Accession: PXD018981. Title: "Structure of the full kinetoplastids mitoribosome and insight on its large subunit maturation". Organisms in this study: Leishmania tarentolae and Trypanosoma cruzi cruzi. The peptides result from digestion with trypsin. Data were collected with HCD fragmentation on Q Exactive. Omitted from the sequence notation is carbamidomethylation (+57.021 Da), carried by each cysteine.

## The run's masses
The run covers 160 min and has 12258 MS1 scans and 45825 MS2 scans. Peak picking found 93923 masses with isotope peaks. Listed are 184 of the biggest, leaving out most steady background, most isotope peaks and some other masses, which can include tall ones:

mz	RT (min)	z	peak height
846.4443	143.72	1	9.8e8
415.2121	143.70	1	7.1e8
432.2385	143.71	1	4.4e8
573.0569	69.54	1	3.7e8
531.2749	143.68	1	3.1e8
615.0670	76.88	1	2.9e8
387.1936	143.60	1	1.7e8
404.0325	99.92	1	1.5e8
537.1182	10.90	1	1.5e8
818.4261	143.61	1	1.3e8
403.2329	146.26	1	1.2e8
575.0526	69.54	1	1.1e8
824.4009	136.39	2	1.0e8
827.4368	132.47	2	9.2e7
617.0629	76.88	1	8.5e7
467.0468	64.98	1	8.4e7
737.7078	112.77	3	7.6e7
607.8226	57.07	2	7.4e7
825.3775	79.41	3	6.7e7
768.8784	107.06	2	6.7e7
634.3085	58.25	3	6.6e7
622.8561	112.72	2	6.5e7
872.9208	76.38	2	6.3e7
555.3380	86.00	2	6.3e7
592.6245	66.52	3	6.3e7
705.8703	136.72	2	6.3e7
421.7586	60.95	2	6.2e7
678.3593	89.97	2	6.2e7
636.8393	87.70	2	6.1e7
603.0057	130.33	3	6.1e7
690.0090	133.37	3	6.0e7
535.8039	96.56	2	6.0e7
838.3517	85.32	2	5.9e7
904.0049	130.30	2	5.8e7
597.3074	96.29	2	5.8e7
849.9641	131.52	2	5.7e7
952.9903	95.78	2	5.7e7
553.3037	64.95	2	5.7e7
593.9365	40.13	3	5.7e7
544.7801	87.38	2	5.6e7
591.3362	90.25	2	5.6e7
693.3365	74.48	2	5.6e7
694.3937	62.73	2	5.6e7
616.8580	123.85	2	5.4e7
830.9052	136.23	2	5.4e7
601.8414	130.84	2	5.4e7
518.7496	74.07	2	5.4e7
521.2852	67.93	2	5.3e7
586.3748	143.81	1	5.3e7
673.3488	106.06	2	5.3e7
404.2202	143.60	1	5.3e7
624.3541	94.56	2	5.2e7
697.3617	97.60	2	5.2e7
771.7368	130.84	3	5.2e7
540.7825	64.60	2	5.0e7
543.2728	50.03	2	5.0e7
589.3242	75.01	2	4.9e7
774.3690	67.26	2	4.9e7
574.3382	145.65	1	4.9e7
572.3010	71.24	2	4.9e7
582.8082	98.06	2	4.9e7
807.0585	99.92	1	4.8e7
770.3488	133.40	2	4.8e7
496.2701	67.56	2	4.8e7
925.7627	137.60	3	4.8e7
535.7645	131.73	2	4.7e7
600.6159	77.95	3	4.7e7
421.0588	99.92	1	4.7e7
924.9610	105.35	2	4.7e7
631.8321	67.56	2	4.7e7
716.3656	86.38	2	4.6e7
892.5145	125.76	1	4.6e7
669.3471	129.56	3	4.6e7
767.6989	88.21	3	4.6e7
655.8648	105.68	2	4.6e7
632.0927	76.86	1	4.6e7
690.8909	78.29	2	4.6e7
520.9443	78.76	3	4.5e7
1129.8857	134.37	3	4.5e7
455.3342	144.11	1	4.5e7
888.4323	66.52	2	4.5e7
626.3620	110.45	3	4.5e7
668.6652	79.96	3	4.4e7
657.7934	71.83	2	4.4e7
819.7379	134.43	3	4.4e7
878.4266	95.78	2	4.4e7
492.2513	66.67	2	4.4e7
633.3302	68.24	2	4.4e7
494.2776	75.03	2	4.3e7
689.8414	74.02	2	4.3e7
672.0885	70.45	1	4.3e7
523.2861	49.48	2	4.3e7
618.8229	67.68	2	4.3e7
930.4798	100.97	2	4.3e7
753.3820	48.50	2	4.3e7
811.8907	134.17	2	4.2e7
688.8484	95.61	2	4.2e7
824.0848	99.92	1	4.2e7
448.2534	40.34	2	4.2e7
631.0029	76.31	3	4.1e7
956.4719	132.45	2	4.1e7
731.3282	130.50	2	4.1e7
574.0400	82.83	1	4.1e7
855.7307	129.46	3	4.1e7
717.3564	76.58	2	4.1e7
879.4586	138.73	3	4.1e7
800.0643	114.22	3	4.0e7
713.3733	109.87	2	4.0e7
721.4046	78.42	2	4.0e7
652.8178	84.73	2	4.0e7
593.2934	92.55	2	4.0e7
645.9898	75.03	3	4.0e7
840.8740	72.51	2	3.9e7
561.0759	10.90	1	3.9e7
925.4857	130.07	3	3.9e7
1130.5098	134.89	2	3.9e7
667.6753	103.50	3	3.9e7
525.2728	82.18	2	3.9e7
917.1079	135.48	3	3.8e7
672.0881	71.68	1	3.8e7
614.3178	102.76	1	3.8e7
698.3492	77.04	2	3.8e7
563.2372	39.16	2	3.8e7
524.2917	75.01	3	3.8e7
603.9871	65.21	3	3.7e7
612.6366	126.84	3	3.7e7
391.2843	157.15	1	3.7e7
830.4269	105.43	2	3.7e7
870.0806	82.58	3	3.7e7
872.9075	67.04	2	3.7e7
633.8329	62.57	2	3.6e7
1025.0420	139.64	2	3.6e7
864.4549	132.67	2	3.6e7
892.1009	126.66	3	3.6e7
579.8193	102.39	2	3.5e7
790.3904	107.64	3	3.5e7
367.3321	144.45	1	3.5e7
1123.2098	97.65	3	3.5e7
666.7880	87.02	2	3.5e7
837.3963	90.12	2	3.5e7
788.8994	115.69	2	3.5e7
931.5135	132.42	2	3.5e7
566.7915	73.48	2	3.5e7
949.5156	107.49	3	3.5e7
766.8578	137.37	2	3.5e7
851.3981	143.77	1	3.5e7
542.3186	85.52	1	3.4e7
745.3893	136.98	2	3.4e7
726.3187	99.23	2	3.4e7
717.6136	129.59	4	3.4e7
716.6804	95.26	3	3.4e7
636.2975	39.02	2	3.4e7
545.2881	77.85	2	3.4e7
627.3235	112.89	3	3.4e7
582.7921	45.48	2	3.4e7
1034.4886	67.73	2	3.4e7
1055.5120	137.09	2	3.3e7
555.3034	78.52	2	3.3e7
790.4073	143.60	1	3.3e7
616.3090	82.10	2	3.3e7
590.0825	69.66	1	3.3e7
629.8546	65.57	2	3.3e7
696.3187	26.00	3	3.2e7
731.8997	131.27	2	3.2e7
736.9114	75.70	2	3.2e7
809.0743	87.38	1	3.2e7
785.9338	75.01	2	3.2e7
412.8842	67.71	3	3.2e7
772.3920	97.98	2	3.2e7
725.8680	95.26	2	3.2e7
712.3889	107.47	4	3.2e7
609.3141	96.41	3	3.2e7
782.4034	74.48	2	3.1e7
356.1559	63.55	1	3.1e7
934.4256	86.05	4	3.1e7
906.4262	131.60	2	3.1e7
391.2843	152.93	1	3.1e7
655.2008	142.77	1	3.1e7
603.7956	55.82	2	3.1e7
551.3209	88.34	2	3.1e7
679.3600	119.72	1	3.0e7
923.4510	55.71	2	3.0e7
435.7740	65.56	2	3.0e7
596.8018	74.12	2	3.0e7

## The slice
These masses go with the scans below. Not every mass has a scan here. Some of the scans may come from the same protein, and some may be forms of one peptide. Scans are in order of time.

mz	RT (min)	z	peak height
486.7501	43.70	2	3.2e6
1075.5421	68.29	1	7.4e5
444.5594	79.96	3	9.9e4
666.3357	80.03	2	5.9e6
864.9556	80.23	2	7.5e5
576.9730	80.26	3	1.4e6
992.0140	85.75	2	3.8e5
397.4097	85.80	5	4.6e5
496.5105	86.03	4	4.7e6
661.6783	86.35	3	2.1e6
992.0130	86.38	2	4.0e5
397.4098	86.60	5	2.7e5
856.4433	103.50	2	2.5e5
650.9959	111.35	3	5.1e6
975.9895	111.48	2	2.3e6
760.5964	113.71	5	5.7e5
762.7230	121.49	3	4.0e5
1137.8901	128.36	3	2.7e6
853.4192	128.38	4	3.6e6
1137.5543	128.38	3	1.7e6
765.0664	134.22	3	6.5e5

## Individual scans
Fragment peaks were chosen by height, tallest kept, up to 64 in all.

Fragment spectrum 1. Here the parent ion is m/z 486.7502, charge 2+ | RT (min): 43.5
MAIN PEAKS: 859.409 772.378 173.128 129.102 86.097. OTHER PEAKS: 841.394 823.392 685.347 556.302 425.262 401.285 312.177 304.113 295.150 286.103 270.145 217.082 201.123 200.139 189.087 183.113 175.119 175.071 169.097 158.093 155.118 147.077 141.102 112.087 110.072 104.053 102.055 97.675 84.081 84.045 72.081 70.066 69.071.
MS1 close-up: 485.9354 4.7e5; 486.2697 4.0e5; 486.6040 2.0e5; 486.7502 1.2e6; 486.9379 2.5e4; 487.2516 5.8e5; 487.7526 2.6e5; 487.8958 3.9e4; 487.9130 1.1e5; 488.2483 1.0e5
Annotated peaks: 84.05 is imm E-18; 86.10 is imm L/I; 102.06 is imm E; 104.05 is imm M; 110.07 is imm H; 112.09 is imm R-17; 147.08 is int. SS-28; 158.09 is y1-17; 173.13 is a2; 175.07 is int. SS; 175.12 is y1; 183.11 is b2-18; 189.09 is int. SE-28; 201.12 is b2; 217.08 is int. SE; 270.15 is b3-18; 286.10 is int. SSE-18; 295.15 is y2-17; 304.11 is int. SSE; 312.18 is y2; 425.26 is y3; 556.30 is y4; 685.35 is y5; 772.38 is y6; 841.39 is y7-18; 859.41 is y7
Sequences that fit: {"ISSEMLHR": "99%"}
From: Uncharacterized protein (LtaPh_1708400, A0A640KF08)

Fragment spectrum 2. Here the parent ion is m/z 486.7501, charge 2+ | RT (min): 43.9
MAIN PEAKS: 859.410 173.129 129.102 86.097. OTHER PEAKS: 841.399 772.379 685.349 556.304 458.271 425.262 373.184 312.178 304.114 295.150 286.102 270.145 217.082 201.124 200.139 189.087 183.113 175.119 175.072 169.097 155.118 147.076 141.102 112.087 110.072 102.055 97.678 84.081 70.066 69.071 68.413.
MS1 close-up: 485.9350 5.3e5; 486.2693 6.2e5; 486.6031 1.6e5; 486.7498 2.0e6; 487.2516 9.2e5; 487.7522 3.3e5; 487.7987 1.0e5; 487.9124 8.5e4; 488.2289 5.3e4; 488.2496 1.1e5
Same precursor as scan 1 and at about the same time. The peaks in common include scan 1's b2, y1, y2, y3, y4, y5, y6 and y7.
Annotated peaks: 86.10 is imm L/I; 102.06 is imm E; 110.07 is imm H; 112.09 is imm R-17; 147.08 is int. SS-28; 173.13 is a2; 175.07 is int. SS; 175.12 is y1; 183.11 is b2-18; 189.09 is int. SE-28; 201.12 is b2; 217.08 is int. SE; 270.15 is b3-18; 286.10 is int. SSE-18; 295.15 is y2-17; 304.11 is int. SSE; 312.18 is y2; 425.26 is y3; 556.30 is y4; 685.35 is y5; 772.38 is y6; 841.40 is y7-18; 859.41 is y7
Sequences that fit: {"ISSEMLHR": "99%"}
From: Uncharacterized protein (LtaPh_1708400, A0A640KF08)

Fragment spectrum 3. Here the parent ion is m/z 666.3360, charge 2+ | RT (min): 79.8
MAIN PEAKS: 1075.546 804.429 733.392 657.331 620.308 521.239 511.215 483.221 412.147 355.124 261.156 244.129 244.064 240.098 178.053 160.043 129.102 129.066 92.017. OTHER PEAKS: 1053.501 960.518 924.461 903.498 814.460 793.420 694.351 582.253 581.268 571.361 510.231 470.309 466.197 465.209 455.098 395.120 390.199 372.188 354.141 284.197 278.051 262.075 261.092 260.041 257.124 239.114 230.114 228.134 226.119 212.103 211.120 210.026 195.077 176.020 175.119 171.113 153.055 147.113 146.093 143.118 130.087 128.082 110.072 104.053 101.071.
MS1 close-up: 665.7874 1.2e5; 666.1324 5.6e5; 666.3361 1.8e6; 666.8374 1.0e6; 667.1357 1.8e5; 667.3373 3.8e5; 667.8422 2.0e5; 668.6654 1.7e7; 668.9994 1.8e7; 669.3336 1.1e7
Annotated peaks: 101.07 is a1; 104.05 is imm M; 129.10 is y1-18; 130.09 is y1-17; 143.12 is int. VA-28; 147.11 is y1; 171.11 is int. VA; 228.13 is int. GVA; 239.11 is b2-18; 240.10 is b2-17; 244.13 is y2-17; 257.12 is b2; 261.09 is int. ME; 261.16 is y2; 284.20 is int. VAL; 354.14 is b3-18; 355.12 is b3-17; 372.19 is y3-18; 390.20 is y3; 412.15 is b4-17; 510.23 is b5-18; 511.22 is b5-17; 521.24 is y4; 581.27 is b6-18; 582.25 is b6-17; 620.31 is y5; 657.33 is precursor-18^2; 694.35 is b7-18; 733.39 is y6; 793.42 is b8-18; 804.43 is y7; 903.50 is y8; 924.46 is b9-18; 960.52 is y9; 1053.50 is b10-18; 1075.55 is y10
Sequences that fit: {"QQDGVALVMENK": "99%"}
From: Uncharacterized protein (LtaPh_1708400, A0A640KF08)

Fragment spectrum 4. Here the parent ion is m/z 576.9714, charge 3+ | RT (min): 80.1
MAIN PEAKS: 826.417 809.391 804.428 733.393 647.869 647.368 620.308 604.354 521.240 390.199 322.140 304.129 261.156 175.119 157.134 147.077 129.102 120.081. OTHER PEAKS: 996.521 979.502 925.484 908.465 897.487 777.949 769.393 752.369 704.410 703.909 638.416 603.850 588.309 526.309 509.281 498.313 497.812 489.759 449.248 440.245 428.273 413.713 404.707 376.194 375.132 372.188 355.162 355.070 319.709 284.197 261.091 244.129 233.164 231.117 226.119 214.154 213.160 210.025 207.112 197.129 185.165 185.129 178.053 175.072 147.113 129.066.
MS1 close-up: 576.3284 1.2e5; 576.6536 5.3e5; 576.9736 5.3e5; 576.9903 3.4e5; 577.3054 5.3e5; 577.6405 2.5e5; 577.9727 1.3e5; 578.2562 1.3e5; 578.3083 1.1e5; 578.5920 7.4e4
Relative to scan 3, this peptide measures about 397.23 Da heavier. The peaks in common include scan 3's y1, y2, y3, y4, y5, y6 and y7.
Annotated peaks: 129.10 is y1-18; 147.11 is y1; 157.13 is int. AL-28; 185.13 is int. AL; 185.17 is int. LV-28; 213.16 is int. LV; 214.15 is a2; 231.12 is int. VM; 244.13 is y2-17; 261.09 is int. ME; 261.16 is y2; 284.20 is int. VAL; 372.19 is y3-18; 375.13 is int. MEN; 376.19 is b6-18^2; 390.20 is y3; 404.71 is b7-18^2; 413.71 is b7^2; 489.76 is b9-18^2; 498.31 is a4; 509.28 is b4-17; 521.24 is y4; 526.31 is b4; 620.31 is y5; 733.39 is y6; 752.37 is b6-17; 769.39 is b6; 804.43 is y7; 809.39 is b7-17; 826.42 is b7; 897.49 is a8; 908.47 is b8-17; 925.48 is b8; 979.50 is b9-17; 996.52 is b9
Sequences that fit: {"QLRQQDGVALVMENK": "99%"}
From: Uncharacterized protein (LtaPh_1708400, A0A640KF08)

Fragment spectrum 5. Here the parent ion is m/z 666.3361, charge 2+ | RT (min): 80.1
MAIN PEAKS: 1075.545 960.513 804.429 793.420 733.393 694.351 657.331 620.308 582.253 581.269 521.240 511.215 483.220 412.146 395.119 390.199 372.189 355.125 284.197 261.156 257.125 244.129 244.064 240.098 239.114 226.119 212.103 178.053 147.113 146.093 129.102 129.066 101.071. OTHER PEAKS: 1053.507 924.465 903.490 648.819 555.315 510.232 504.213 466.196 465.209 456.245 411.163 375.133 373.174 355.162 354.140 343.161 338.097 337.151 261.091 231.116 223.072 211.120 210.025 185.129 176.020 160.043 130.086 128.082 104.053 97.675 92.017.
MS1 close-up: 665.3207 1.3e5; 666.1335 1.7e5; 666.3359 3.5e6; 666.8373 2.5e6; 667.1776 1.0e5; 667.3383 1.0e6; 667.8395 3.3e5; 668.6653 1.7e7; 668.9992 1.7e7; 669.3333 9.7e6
The same precursor as scan 3 and at about the same time. Shared peaks include that scan's y3, y4, y5, y6, y7, y8, y9 and y10.
Annotated peaks: 101.07 is a1; 104.05 is imm M; 129.10 is y1-18; 130.09 is y1-17; 147.11 is y1; 185.13 is int. AL; 231.12 is int. VM; 239.11 is b2-18; 240.10 is b2-17; 244.13 is y2-17; 257.13 is b2; 261.09 is int. ME; 261.16 is y2; 284.20 is int. VAL; 343.16 is int. DGVA; 354.14 is b3-18; 355.13 is b3-17; 372.19 is y3-18; 373.17 is y3-17; 375.13 is int. MEN; 390.20 is y3; 411.16 is b4-18; 412.15 is b4-17; 504.21 is y4-17; 510.23 is b5-18; 511.22 is b5-17; 521.24 is y4; 581.27 is b6-18; 582.25 is b6-17; 620.31 is y5; 657.33 is precursor-18^2; 694.35 is b7-18; 733.39 is y6; 793.42 is b8-18; 804.43 is y7; 903.49 is y8; 924.47 is b9-18; 960.51 is y9; 1053.51 is b10-18; 1075.55 is y10
Sequences that fit: {"QQDGVALVMENK": "99%"}
From: Uncharacterized protein (LtaPh_1708400, A0A640KF08)

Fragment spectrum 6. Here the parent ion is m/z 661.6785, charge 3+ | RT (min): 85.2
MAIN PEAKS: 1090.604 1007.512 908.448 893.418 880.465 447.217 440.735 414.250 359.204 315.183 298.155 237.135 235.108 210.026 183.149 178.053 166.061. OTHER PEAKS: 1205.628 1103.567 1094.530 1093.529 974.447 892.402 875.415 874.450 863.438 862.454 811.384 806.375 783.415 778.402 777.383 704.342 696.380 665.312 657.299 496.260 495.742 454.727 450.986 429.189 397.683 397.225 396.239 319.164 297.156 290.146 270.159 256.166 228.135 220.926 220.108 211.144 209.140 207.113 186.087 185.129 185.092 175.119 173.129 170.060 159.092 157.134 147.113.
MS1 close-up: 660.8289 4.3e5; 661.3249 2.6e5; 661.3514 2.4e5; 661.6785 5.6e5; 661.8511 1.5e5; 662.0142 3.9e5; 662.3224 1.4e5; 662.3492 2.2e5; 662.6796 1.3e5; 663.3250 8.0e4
Annotated peaks: 175.12 is y1; 209.14 is a2; 237.14 is b2; 359.20 is y3; 429.19 is int. HSFG; 440.74 is y8^2; 447.22 is b8^2; 495.74 is b9^2; 496.26 is y4; 665.31 is b6; 696.38 is y6; 778.40 is b7; 783.42 is y7; 862.45 is y8-18; 863.44 is y8-17; 875.42 is b8-18; 880.47 is y8; 893.42 is b8; 1090.60 is y10; 1103.57 is b10; 1205.63 is y11
Sequences that fit: {"VHSFGHLDPLPSSLHPSR": "99%"}
From: Uncharacterized protein (LtaPh_1708400, A0A640KF08)

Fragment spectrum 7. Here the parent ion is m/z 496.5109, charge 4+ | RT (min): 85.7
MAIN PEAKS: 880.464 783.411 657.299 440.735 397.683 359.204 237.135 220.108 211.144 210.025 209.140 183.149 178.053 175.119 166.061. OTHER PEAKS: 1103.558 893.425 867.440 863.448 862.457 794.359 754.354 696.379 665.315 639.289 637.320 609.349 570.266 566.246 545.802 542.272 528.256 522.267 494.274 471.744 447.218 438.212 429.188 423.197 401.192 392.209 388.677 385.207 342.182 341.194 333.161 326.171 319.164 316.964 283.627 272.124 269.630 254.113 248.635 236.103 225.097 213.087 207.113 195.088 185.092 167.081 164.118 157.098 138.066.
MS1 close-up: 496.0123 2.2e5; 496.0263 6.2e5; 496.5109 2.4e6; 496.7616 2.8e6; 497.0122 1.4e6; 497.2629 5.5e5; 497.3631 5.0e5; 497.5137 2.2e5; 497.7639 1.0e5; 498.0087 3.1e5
Same neutral mass as scan 6, at another charge and at about the same time. Recurring here: scan 6's b8^2, b10, y1, y3, y6, y7, y8 and y8^2.
Annotated peaks: 157.10 is int. PS-28; 167.08 is int. PS-18; 175.12 is y1; 183.15 is int. PL-28; 185.09 is int. PS; 195.09 is int. GH; 209.14 is a2; 211.14 is int. PL; 213.09 is int. DP; 225.10 is int. HS; 237.14 is b2; 248.64 is y4^2; 254.11 is int. PSS-18; 272.12 is int. PSS; 326.17 is int. LDP; 333.16 is b6^2; 341.19 is y3-18; 359.20 is y3; 385.21 is int. LPSS; 392.21 is y7^2; 423.20 is int. GHLD; 429.19 is int. HSFG; 438.21 is b8-18^2; 440.74 is y8^2; 447.22 is b8^2; 471.74 is y17^4; 522.27 is int. PSSLH; 528.26 is b5; 545.80 is y10^2; 609.35 is y5; 637.32 is a6; 665.32 is b6; 696.38 is y6; 783.41 is y7; 862.46 is y8-18; 880.46 is y8; 893.43 is b8; 1103.56 is b10
Sequences that fit: {"VHSFGHLDPLPSSLHPSR": "99%"}
From: Uncharacterized protein (LtaPh_1708400, A0A640KF08)

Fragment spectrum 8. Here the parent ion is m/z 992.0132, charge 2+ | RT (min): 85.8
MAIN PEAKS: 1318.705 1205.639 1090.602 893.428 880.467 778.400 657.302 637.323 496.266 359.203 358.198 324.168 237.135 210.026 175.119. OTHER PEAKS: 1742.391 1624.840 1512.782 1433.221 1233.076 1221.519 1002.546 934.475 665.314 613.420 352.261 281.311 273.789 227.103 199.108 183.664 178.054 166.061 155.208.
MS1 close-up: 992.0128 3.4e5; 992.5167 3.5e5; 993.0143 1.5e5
Same neutral mass as scan 6, at another charge. The peaks in common include that scan's b7, b8, y1, y3, y4, y8, y10 and y11.
Annotated peaks: 175.12 is y1; 237.14 is b2; 324.17 is b3; 359.20 is y3; 496.27 is y4; 637.32 is a6; 665.31 is b6; 778.40 is b7; 880.47 is y8; 893.43 is b8; 1090.60 is y10; 1205.64 is y11; 1318.71 is y12; 1512.78 is y14; 1624.84 is b15
Sequences that fit: {"VHSFGHLDPLPSSLHPSR": "99%"}
From: Uncharacterized protein (LtaPh_1708400, A0A640KF08)

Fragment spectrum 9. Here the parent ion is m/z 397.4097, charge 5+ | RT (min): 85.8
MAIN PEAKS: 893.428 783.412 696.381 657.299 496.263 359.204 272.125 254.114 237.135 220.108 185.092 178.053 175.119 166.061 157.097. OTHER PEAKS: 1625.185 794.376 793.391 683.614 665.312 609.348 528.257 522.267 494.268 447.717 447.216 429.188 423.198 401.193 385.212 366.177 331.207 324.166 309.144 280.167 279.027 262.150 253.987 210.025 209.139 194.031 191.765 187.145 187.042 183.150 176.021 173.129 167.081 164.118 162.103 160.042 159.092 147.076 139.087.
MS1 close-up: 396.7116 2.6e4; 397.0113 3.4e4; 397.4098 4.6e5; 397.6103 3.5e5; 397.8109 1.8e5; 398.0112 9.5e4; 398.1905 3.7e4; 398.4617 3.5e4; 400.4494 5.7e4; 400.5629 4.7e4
Same neutral mass as scan 8, in a different charge state and at about the same time. Shared peaks include scan 8's b2, b3, b6, b8, y1, y3 and y4.
Annotated peaks: 157.10 is int. PS-28; 167.08 is int. PS-18; 175.12 is y1; 185.09 is int. PS; 209.14 is a2; 237.14 is b2; 254.11 is int. PSS-18; 262.15 is y2; 272.13 is int. PSS; 324.17 is b3; 359.20 is y3; 366.18 is int. HLD; 423.20 is int. GHLD; 429.19 is int. HSFG; 447.22 is b8^2; 447.72 is b8^2 isotope; 496.26 is y4; 522.27 is int. PSSLH; 528.26 is b5; 609.35 is y5; 665.31 is b6; 696.38 is y6; 783.41 is y7; 893.43 is b8
Sequences that fit: {"VHSFGHLDPLPSSLHPSR": "99%"}
From: Uncharacterized protein (LtaPh_1708400, A0A640KF08)

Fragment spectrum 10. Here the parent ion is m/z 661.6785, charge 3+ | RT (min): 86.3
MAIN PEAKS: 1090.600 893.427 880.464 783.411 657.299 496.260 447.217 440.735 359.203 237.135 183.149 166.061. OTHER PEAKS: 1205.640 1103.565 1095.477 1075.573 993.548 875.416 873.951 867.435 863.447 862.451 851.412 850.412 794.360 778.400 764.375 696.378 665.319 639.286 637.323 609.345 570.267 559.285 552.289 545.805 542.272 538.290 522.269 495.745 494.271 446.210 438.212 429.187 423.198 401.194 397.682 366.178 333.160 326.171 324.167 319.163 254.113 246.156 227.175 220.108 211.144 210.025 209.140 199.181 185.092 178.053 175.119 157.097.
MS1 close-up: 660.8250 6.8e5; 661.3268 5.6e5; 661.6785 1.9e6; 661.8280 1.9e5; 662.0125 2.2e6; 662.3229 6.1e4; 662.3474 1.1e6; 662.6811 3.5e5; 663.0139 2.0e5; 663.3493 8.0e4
The same precursor as scan 6. Recurring here: scan 6's y1, y3, y4, y6, y7, y8, y8^2 and y10.
Annotated peaks: 157.10 is int. PS-28; 175.12 is y1; 183.15 is int. PL-28; 185.09 is int. PS; 209.14 is a2; 211.14 is int. PL; 237.14 is b2; 324.17 is b3; 326.17 is int. LDP; 333.16 is b6^2; 359.20 is y3; 366.18 is int. HLD; 423.20 is int. GHLD; 429.19 is int. HSFG; 438.21 is b8-18^2; 440.74 is y8^2; 447.22 is b8^2; 495.75 is b9^2; 496.26 is y4; 522.27 is int. PSSLH; 545.81 is y10^2; 552.29 is b10^2; 609.35 is y5; 637.32 is a6; 665.32 is b6; 696.38 is y6; 778.40 is b7; 783.41 is y7; 862.45 is y8-18; 863.45 is y8-18 isotope; 873.95 is y16^2; 875.42 is b8-18; 880.46 is y8; 893.43 is b8; 993.55 is y9; 1075.57 is a10; 1090.60 is y10; 1103.57 is b10
Sequences that fit: {"VHSFGHLDPLPSSLHPSR": "99%"}
From: Uncharacterized protein (LtaPh_1708400, A0A640KF08)

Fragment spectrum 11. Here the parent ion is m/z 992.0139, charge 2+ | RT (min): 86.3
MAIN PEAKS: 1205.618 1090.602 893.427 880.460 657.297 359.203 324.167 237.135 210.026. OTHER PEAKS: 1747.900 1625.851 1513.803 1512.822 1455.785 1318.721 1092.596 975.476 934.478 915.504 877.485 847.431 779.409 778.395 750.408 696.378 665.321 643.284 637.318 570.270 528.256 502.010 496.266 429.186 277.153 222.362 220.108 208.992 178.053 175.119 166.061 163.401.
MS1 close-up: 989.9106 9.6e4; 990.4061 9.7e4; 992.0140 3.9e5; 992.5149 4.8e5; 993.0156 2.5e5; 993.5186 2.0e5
The same neutral mass as scan 6, at another charge. The peaks in common include scan 6's b8, y1, y3, y4, y6, y8, y10 and y11.
Annotated peaks: 175.12 is y1; 237.14 is b2; 324.17 is b3; 359.20 is y3; 429.19 is int. HSFG; 496.27 is y4; 528.26 is b5; 637.32 is a6; 665.32 is b6; 696.38 is y6; 750.41 is a7; 778.40 is b7; 880.46 is y8; 893.43 is b8; 1090.60 is y10; 1205.62 is y11; 1318.72 is y12; 1455.79 is y13
Sequences that fit: {"VHSFGHLDPLPSSLHPSR": "99%"}
From: Uncharacterized protein (LtaPh_1708400, A0A640KF08)

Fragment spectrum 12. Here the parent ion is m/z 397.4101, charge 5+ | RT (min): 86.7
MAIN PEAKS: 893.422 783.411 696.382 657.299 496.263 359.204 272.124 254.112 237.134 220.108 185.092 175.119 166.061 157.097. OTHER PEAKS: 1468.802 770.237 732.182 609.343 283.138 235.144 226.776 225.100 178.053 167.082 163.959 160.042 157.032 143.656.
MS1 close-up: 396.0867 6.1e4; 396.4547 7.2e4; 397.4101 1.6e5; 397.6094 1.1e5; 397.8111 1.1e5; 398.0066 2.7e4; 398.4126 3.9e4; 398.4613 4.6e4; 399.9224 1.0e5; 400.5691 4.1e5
Same neutral mass as scan 7, in a different charge state. The peaks in common include scan 7's b2, b8, y1, y3, y5, y6 and y7.
Annotated peaks: 157.10 is int. PS-28; 167.08 is int. PS-18; 175.12 is y1; 185.09 is int. PS; 225.10 is int. HS; 237.13 is b2; 254.11 is int. PSS-18; 272.12 is int. PSS; 359.20 is y3; 496.26 is y4; 609.34 is y5; 696.38 is y6; 783.41 is y7; 893.42 is b8
Sequences that fit: {"VHSFGHLDPLPSSLHPSR": "90%"}
From: Uncharacterized protein (LtaPh_1708400, A0A640KF08)

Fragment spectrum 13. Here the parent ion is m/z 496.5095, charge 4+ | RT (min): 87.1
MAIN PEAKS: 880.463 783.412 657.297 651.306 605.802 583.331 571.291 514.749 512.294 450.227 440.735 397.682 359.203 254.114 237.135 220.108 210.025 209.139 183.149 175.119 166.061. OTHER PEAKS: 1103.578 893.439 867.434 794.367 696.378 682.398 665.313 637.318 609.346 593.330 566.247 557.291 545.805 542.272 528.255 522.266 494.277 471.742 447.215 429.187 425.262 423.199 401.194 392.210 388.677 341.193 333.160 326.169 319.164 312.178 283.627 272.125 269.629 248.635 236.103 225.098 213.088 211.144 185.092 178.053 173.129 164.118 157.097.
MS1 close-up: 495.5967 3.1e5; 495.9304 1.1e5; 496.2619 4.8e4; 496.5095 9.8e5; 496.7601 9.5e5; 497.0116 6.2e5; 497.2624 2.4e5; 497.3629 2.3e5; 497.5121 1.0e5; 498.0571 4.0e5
Same neutral mass as scan 8, at another charge. The peaks in common include scan 8's b2, b6, y1, y3 and y8.
Annotated peaks: 175.12 is y1; 209.14 is a2; 237.14 is b2; 248.64 is y4^2; 254.11 is int. PSS-18; 272.13 is int. PSS; 326.17 is int. LDP; 333.16 is b6^2; 341.19 is y3-18; 359.20 is y3; 392.21 is y7^2; 423.20 is int. GHLD; 429.19 is int. HSFG; 440.74 is y8^2; 447.22 is b8^2; 471.74 is y17^4; 522.27 is int. PSSLH; 528.26 is b5; 545.81 is y10^2; 609.35 is y5; 637.32 is a6; 665.31 is b6; 696.38 is y6; 783.41 is y7; 880.46 is y8
Sequences that fit: {"VHSFGHLDPLPSSLHPSR": "99%"}
From: Uncharacterized protein (LtaPh_1708400, A0A640KF08)
Probable second peptide in the scan: RWVRDADELCVASIHR [z=4] - 312.18 is y2; 425.26 is y3; 512.29 is y4; 583.33 is y5; 682.40 is y6

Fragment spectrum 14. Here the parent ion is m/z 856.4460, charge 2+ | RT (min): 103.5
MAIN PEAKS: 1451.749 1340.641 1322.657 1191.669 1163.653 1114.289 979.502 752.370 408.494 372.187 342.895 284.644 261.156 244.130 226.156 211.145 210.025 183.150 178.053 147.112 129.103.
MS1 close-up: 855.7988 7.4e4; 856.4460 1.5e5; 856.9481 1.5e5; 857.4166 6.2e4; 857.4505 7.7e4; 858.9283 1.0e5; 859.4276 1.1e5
Against scan 4, the neutral mass is about 17.01 Da lighter. The peaks in common include scan 4's y1 and y2. Shifted by that mass: that scan's b6 to 752.37, b9 to 979.50.
Annotated peaks: 129.10 is y1-18; 147.11 is y1; 244.13 is y2-17; 261.16 is y2; 372.19 is y3-18; 752.37 is b6; 979.50 is b9; 1163.65 is a11; 1191.67 is b11; 1451.75 is b13
Sequences that fit: {"[Gln->pyro-Glu]-QLRQQDGVALVMENK": "90%"}
From: Uncharacterized protein (LtaPh_1708400, A0A640KF08)

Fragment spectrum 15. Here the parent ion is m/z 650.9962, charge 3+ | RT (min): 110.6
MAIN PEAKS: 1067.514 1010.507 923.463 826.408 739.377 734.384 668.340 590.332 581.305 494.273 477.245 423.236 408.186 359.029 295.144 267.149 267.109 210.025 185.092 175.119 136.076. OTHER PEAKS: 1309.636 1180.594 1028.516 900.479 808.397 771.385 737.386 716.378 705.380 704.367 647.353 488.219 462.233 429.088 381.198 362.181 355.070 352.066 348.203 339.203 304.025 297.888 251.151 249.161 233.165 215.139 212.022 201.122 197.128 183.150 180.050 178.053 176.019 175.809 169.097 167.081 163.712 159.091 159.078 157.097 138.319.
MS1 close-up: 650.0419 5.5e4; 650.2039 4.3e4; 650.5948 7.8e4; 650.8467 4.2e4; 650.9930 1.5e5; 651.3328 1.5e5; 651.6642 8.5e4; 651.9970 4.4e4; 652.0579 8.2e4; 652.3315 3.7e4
Annotated peaks: 157.10 is int. SP-28; 159.08 is int. SA; 167.08 is int. SP-18; 175.12 is y1; 185.09 is int. SP; 251.15 is int. LH; 267.11 is int. HE; 267.15 is a2; 295.14 is b2; 348.20 is int. PLH; 423.24 is y3; 462.23 is y9^2; 477.25 is y4-17; 494.27 is y4; 581.31 is y5; 590.33 is int. PLHEI; 647.35 is int. PLHEIG; 668.34 is y6; 739.38 is y7; 771.39 is b6; 808.40 is y8-18; 826.41 is y8; 923.46 is y9; 1028.52 is b9; 1067.51 is y11; 1180.59 is y12; 1309.64 is y13
Sequences that fit: {"FFPLHEIGSPSASSATFR": "99%"}
From: Uncharacterized protein (LtaPh_1708400, A0A640KF08)

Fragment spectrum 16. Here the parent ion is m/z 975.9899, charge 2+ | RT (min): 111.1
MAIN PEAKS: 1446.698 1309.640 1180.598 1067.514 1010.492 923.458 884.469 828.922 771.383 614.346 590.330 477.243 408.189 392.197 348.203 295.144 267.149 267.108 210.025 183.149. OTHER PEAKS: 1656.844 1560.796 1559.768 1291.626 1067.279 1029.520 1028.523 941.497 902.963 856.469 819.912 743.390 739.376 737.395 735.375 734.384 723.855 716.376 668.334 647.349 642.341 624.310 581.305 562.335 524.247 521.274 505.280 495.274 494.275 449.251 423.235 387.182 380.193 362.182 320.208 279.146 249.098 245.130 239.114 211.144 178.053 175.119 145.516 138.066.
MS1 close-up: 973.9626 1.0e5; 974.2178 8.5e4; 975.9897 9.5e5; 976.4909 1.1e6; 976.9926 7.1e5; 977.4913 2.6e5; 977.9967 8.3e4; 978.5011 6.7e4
The same neutral mass as scan 15, at another charge and at about the same time. Recurring here: that scan's y4, y5, y6, y7, y9, y11, y12 and y13.
Annotated peaks: 175.12 is y1; 183.15 is int. PL-28; 211.14 is int. PL; 239.11 is int. HE-28; 245.13 is int. FP; 249.10 is int. HE-18; 267.11 is int. HE; 267.15 is a2; 295.14 is b2; 348.20 is int. PLH; 362.18 is int. LHE-18; 380.19 is int. LHE; 392.20 is b3; 423.24 is y3; 477.24 is y4-17; 494.28 is y4; 495.27 is int. FPLH; 505.28 is b4; 581.31 is y5; 590.33 is int. PLHEI; 614.35 is a5; 642.34 is b5; 647.35 is int. PLHEIG; 668.33 is y6; 723.86 is y14^2; 739.38 is y7; 743.39 is a6; 771.38 is b6; 819.91 is y16-18^2; 828.92 is y16^2; 856.47 is a7; 884.47 is b7; 923.46 is y9; 941.50 is b8; 1010.49 is y10; 1028.52 is b9; 1029.52 is b9 isotope; 1067.51 is y11; 1180.60 is y12; 1291.63 is y13-18; 1309.64 is y13; 1446.70 is y14; 1656.84 is y16
Sequences that fit: {"FFPLHEIGSPSASSATFR": "99%"}
From: Uncharacterized protein (LtaPh_1708400, A0A640KF08)

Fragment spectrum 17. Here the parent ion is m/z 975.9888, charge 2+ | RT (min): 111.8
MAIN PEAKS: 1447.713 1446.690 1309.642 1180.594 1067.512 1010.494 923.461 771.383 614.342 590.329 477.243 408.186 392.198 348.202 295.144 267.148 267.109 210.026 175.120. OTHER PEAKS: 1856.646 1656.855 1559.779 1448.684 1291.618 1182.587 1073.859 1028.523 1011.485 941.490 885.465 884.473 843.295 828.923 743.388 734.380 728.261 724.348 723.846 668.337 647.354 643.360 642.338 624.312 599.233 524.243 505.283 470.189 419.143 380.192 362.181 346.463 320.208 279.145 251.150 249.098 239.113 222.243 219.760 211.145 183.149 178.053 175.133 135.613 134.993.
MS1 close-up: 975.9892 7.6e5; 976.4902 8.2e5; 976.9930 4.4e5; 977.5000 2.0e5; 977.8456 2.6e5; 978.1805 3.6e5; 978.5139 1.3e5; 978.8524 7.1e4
Same precursor as scan 16. Recurring here: that scan's y10, y11, y12, y13, y14, y14^2, y16 and y16^2.
Annotated peaks: 175.12 is y1; 183.15 is int. PL-28; 211.15 is int. PL; 239.11 is int. HE-28; 249.10 is int. HE-18; 251.15 is int. LH; 267.11 is int. HE; 267.15 is a2; 295.14 is b2; 348.20 is int. PLH; 362.18 is int. LHE-18; 380.19 is int. LHE; 392.20 is b3; 477.24 is y4-17; 505.28 is b4; 590.33 is int. PLHEI; 614.34 is a5; 642.34 is b5; 647.35 is int. PLHEIG; 668.34 is y6; 723.85 is y14^2; 724.35 is y14^2 isotope; 743.39 is a6; 771.38 is b6; 828.92 is y16^2; 884.47 is b7; 923.46 is y9; 941.49 is b8; 1010.49 is y10; 1028.52 is b9; 1067.51 is y11; 1180.59 is y12; 1291.62 is y13-18; 1309.64 is y13; 1446.69 is y14; 1559.78 is y15; 1656.86 is y16
Sequences that fit: {"FFPLHEIGSPSASSATFR": "99%"}
From: Uncharacterized protein (LtaPh_1708400, A0A640KF08)

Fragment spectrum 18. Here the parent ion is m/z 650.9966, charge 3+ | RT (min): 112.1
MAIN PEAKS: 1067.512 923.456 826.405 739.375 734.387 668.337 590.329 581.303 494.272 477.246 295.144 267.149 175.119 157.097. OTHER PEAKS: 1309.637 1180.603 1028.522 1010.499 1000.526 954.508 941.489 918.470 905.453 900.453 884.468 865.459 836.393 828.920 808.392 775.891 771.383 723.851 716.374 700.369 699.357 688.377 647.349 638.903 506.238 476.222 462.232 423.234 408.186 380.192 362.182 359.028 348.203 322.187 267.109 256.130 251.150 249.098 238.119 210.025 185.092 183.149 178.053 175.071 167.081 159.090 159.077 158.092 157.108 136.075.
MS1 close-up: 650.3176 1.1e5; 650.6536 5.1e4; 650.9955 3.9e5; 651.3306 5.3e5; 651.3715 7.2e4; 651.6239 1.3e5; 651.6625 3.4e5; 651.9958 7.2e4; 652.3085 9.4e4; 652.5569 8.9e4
Same precursor as scan 15. Recurring here: that scan's y6, y7, y8, y9, y9^2, y11, y12 and y13.
Annotated peaks: 157.10 is int. SP-28; 157.11 is y1-18; 158.09 is y1-17; 159.08 is int. SA; 167.08 is int. SP-18; 175.07 is int. SS; 175.12 is y1; 185.09 is int. SP; 238.12 is int. PSA-18; 249.10 is int. HE-18; 251.15 is int. LH; 256.13 is int. PSA; 267.11 is int. HE; 267.15 is a2; 295.14 is b2; 322.19 is y2; 348.20 is int. PLH; 362.18 is int. LHE-18; 380.19 is int. LHE; 423.23 is y3; 462.23 is y9^2; 477.25 is y4-17; 494.27 is y4; 581.30 is y5; 590.33 is int. PLHEI; 647.35 is int. PLHEIG; 668.34 is y6; 723.85 is y14^2; 739.38 is y7; 771.38 is b6; 808.39 is y8-18; 826.41 is y8; 828.92 is y16^2; 884.47 is b7; 905.45 is y9-18; 923.46 is y9; 941.49 is b8; 1000.53 is a9; 1010.50 is y10; 1028.52 is b9; 1067.51 is y11; 1180.60 is y12; 1309.64 is y13
Sequences that fit: {"FFPLHEIGSPSASSATFR": "99%"}
From: Uncharacterized protein (LtaPh_1708400, A0A640KF08)

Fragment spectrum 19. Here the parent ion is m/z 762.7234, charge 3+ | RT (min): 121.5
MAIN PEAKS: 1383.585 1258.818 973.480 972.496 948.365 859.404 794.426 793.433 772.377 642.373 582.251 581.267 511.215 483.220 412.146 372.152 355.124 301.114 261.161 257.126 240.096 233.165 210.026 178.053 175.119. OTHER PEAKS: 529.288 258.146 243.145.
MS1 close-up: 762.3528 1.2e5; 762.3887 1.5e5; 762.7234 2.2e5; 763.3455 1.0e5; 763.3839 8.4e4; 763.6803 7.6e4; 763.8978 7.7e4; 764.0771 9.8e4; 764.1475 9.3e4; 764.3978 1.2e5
Annotated peaks: 175.12 is y1; 240.10 is b2-17; 243.15 is int. NK; 257.13 is b2; 301.11 is int. QDG; 355.12 is b3-17; 372.15 is b3; 412.15 is b4-17; 511.22 is b5-17; 581.27 is b6-18; 582.25 is b6-17; 772.38 is y6; 859.40 is y7; 972.50 is y8
Sequences that fit: {"QQDGVALVMENKISSEMLHR isolated at M+1": "90%"}
From: Uncharacterized protein (LtaPh_1708400, A0A640KF08)

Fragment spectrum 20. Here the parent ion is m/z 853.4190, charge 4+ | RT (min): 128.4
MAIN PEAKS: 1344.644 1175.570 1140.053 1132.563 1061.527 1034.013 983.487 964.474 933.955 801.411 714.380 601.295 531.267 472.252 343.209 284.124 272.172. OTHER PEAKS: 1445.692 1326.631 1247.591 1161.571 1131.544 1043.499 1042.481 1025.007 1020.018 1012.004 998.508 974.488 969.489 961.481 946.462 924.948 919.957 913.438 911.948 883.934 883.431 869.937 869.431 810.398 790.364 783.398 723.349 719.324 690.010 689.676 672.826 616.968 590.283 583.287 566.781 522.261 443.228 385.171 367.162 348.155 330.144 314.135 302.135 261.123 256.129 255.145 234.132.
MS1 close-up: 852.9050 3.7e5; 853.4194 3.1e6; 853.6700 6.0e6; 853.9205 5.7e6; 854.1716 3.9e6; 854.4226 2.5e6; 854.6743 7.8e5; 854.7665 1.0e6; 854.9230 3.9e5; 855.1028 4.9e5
Annotated peaks: 255.15 is y2-17; 261.12 is int. PY; 272.17 is y2; 284.12 is int. PDA; 314.14 is int. TPD; 330.14 is int. PYS-18; 343.21 is y3; 348.16 is int. PYS; 385.17 is int. TPDA; 472.25 is y4; 522.26 is y9-18^2; 531.27 is y9^2; 566.78 is y10^2; 583.29 is y5-18; 590.28 is int. PYSLE; 601.30 is y5; 672.83 is y12^2; 689.68 is b18^3; 690.01 is b18^3 isotope; 714.38 is y6; 719.32 is int. PYSLEE; 723.35 is y13^2; 783.40 is y7-18; 801.41 is y7; 883.43 is b15^2; 883.93 is b15^2 isotope; 913.44 is b8; 924.95 is b16-18^2; 933.96 is b16^2; 946.46 is y8-18; 964.47 is y8; 974.49 is b17-18^2; 983.49 is b17^2; 1025.01 is b18-18^2; 1034.01 is b18^2; 1042.48 is b9; 1061.53 is y9; 1131.54 is b20-17^2; 1132.56 is y10; 1140.05 is b20^2; 1175.57 is b21^2; 1247.59 is y11; 1326.63 is y12-18; 1344.64 is y12; 1445.69 is y13
Sequences that fit: {"LGVDDRQEEYRGLSFTVTPDAPYSLEEAPR": "99%"}
From: Uncharacterized protein (LtaPh_1708400, A0A640KF08)

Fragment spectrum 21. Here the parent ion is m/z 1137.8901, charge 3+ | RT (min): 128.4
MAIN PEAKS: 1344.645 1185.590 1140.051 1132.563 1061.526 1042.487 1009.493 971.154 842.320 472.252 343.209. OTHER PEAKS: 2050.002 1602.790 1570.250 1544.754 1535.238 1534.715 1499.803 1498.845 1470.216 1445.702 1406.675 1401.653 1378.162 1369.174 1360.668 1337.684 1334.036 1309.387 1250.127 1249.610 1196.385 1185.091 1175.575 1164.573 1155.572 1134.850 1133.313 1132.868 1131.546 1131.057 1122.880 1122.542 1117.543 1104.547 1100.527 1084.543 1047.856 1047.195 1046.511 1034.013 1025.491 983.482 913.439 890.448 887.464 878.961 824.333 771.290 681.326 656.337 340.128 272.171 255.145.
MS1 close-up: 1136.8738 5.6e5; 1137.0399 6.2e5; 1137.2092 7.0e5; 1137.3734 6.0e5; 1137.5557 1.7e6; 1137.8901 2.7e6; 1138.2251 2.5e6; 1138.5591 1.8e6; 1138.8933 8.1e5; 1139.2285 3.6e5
Annotated peaks: 255.15 is y2-17; 272.17 is y2; 343.21 is y3; 472.25 is y4; 656.34 is b6; 681.33 is b11^2; 913.44 is b8; 983.48 is b17^2; 1034.01 is b18^2; 1042.49 is b9; 1061.53 is y9; 1131.06 is b20-18^2; 1131.55 is precursor-18^3; 1132.56 is y10; 1140.05 is b20^2; 1175.58 is b21^2; 1185.09 is y21^2; 1185.59 is y21^2 isotope; 1249.61 is y22^2; 1344.65 is y12; 1369.17 is y24-18^2; 1378.16 is y24^2; 1401.65 is b12-17; 1445.70 is y13; 1470.22 is b26^2; 1534.72 is b27^2; 1544.75 is y14; 1570.25 is b28^2; 2050.00 is y19
Sequences that fit: {"LGVDDRQEEYRGLSFTVTPDAPYSLEEAPR isolated at M+1": "90%"}
From: Uncharacterized protein (LtaPh_1708400, A0A640KF08)

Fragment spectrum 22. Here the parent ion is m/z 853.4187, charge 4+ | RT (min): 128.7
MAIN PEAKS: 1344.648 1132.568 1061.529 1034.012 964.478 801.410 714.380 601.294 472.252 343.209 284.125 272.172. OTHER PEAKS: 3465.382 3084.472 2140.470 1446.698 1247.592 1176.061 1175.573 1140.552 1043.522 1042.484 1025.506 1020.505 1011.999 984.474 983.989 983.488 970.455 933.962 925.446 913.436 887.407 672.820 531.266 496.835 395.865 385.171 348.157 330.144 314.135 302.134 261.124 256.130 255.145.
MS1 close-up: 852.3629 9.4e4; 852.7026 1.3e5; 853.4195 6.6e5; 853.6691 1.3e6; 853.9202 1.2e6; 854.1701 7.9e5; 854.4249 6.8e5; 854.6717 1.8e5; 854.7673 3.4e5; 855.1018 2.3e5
The same precursor as scan 20 and at about the same time. Recurring here: that scan's y7, y8, y9, y9^2, y10, y11, y12 and y12^2.
Annotated peaks: 255.15 is y2-17; 261.12 is int. PY; 272.17 is y2; 284.13 is int. PDA; 314.14 is int. TPD; 330.14 is int. PYS-18; 343.21 is y3; 348.16 is int. PYS; 385.17 is int. TPDA; 472.25 is y4; 531.27 is y9^2; 601.29 is y5; 672.82 is y12^2; 714.38 is y6; 801.41 is y7; 913.44 is b8; 925.45 is b16-17^2; 933.96 is b16^2; 964.48 is y8; 983.49 is b17^2; 983.99 is b17^2 isotope; 1025.51 is y19^2; 1034.01 is b18^2; 1042.48 is b9; 1043.52 is y9-18; 1061.53 is y9; 1132.57 is y10; 1175.57 is b21^2; 1247.59 is y11; 1344.65 is y12
Sequences that fit: {"LGVDDRQEEYRGLSFTVTPDAPYSLEEAPR": "99%"}
From: Uncharacterized protein (LtaPh_1708400, A0A640KF08)

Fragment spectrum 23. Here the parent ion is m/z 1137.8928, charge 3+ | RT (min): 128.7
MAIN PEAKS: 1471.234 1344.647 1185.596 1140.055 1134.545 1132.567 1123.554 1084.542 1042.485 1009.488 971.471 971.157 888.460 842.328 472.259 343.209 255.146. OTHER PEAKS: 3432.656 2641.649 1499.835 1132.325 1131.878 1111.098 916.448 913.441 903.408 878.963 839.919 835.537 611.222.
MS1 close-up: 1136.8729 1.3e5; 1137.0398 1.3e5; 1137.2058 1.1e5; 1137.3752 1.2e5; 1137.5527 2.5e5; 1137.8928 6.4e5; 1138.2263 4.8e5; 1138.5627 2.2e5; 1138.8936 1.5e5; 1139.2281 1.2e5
Annotated peaks: 255.15 is y2-17; 343.21 is y3; 913.44 is b8; 1042.49 is b9; 1131.88 is precursor-17^3; 1132.57 is y10; 1140.06 is b20^2; 1344.65 is y12
Sequences that fit: {"LGVDDRQEEYRGLSFTVTPDAPYSLEEAPR isolated at M+1": "60%", "something else": "40%"}
From: Uncharacterized protein (LtaPh_1708400, A0A640KF08), if the peptide is right

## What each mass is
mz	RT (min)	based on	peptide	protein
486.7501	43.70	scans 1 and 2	ISSEMLHR	Uncharacterized protein (A0A640KF08)
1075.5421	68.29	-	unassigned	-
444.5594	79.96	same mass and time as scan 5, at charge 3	QQDGVALVMENK	Uncharacterized protein (A0A640KF08)
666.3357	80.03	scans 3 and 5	QQDGVALVMENK	Uncharacterized protein (A0A640KF08)
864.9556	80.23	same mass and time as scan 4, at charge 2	QLRQQDGVALVMENK	Uncharacterized protein (A0A640KF08)
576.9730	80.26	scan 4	QLRQQDGVALVMENK	Uncharacterized protein (A0A640KF08)
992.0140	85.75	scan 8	VHSFGHLDPLPSSLHPSR	Uncharacterized protein (A0A640KF08)
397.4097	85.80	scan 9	VHSFGHLDPLPSSLHPSR	Uncharacterized protein (A0A640KF08)
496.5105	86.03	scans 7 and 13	VHSFGHLDPLPSSLHPSR	Uncharacterized protein (A0A640KF08)
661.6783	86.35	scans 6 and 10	VHSFGHLDPLPSSLHPSR	Uncharacterized protein (A0A640KF08)
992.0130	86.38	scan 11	VHSFGHLDPLPSSLHPSR	Uncharacterized protein (A0A640KF08)
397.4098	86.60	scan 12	VHSFGHLDPLPSSLHPSR	Uncharacterized protein (A0A640KF08)
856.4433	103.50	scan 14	[Gln->pyro-Glu]-QLRQQDGVALVMENK	Uncharacterized protein (A0A640KF08)
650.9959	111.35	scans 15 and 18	FFPLHEIGSPSASSATFR	Uncharacterized protein (A0A640KF08)
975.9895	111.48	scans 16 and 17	FFPLHEIGSPSASSATFR	Uncharacterized protein (A0A640KF08)
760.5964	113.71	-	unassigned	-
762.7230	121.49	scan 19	QQDGVALVMENKISSEMLHR isolated at M+1	Uncharacterized protein (A0A640KF08)
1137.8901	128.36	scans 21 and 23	LGVDDRQEEYRGLSFTVTPDAPYSLEEAPR isolated at M+1	Uncharacterized protein (A0A640KF08)
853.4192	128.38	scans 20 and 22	LGVDDRQEEYRGLSFTVTPDAPYSLEEAPR	Uncharacterized protein (A0A640KF08)
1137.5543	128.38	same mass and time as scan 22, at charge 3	LGVDDRQEEYRGLSFTVTPDAPYSLEEAPR	Uncharacterized protein (A0A640KF08)
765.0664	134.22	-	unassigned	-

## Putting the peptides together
- Scans 1, 2, 3, 4, 5, 6, 7, 8, 9, 10, 11, 12, 13, 14, 15, 16, 17, 18, 19, 20, 21 and 22: 7 peptides of Uncharacterized protein (LtaPh_1708400, A0A640KF08). These scans cover residues 331-419 of its 807 residues. Scan 23 may belong here too.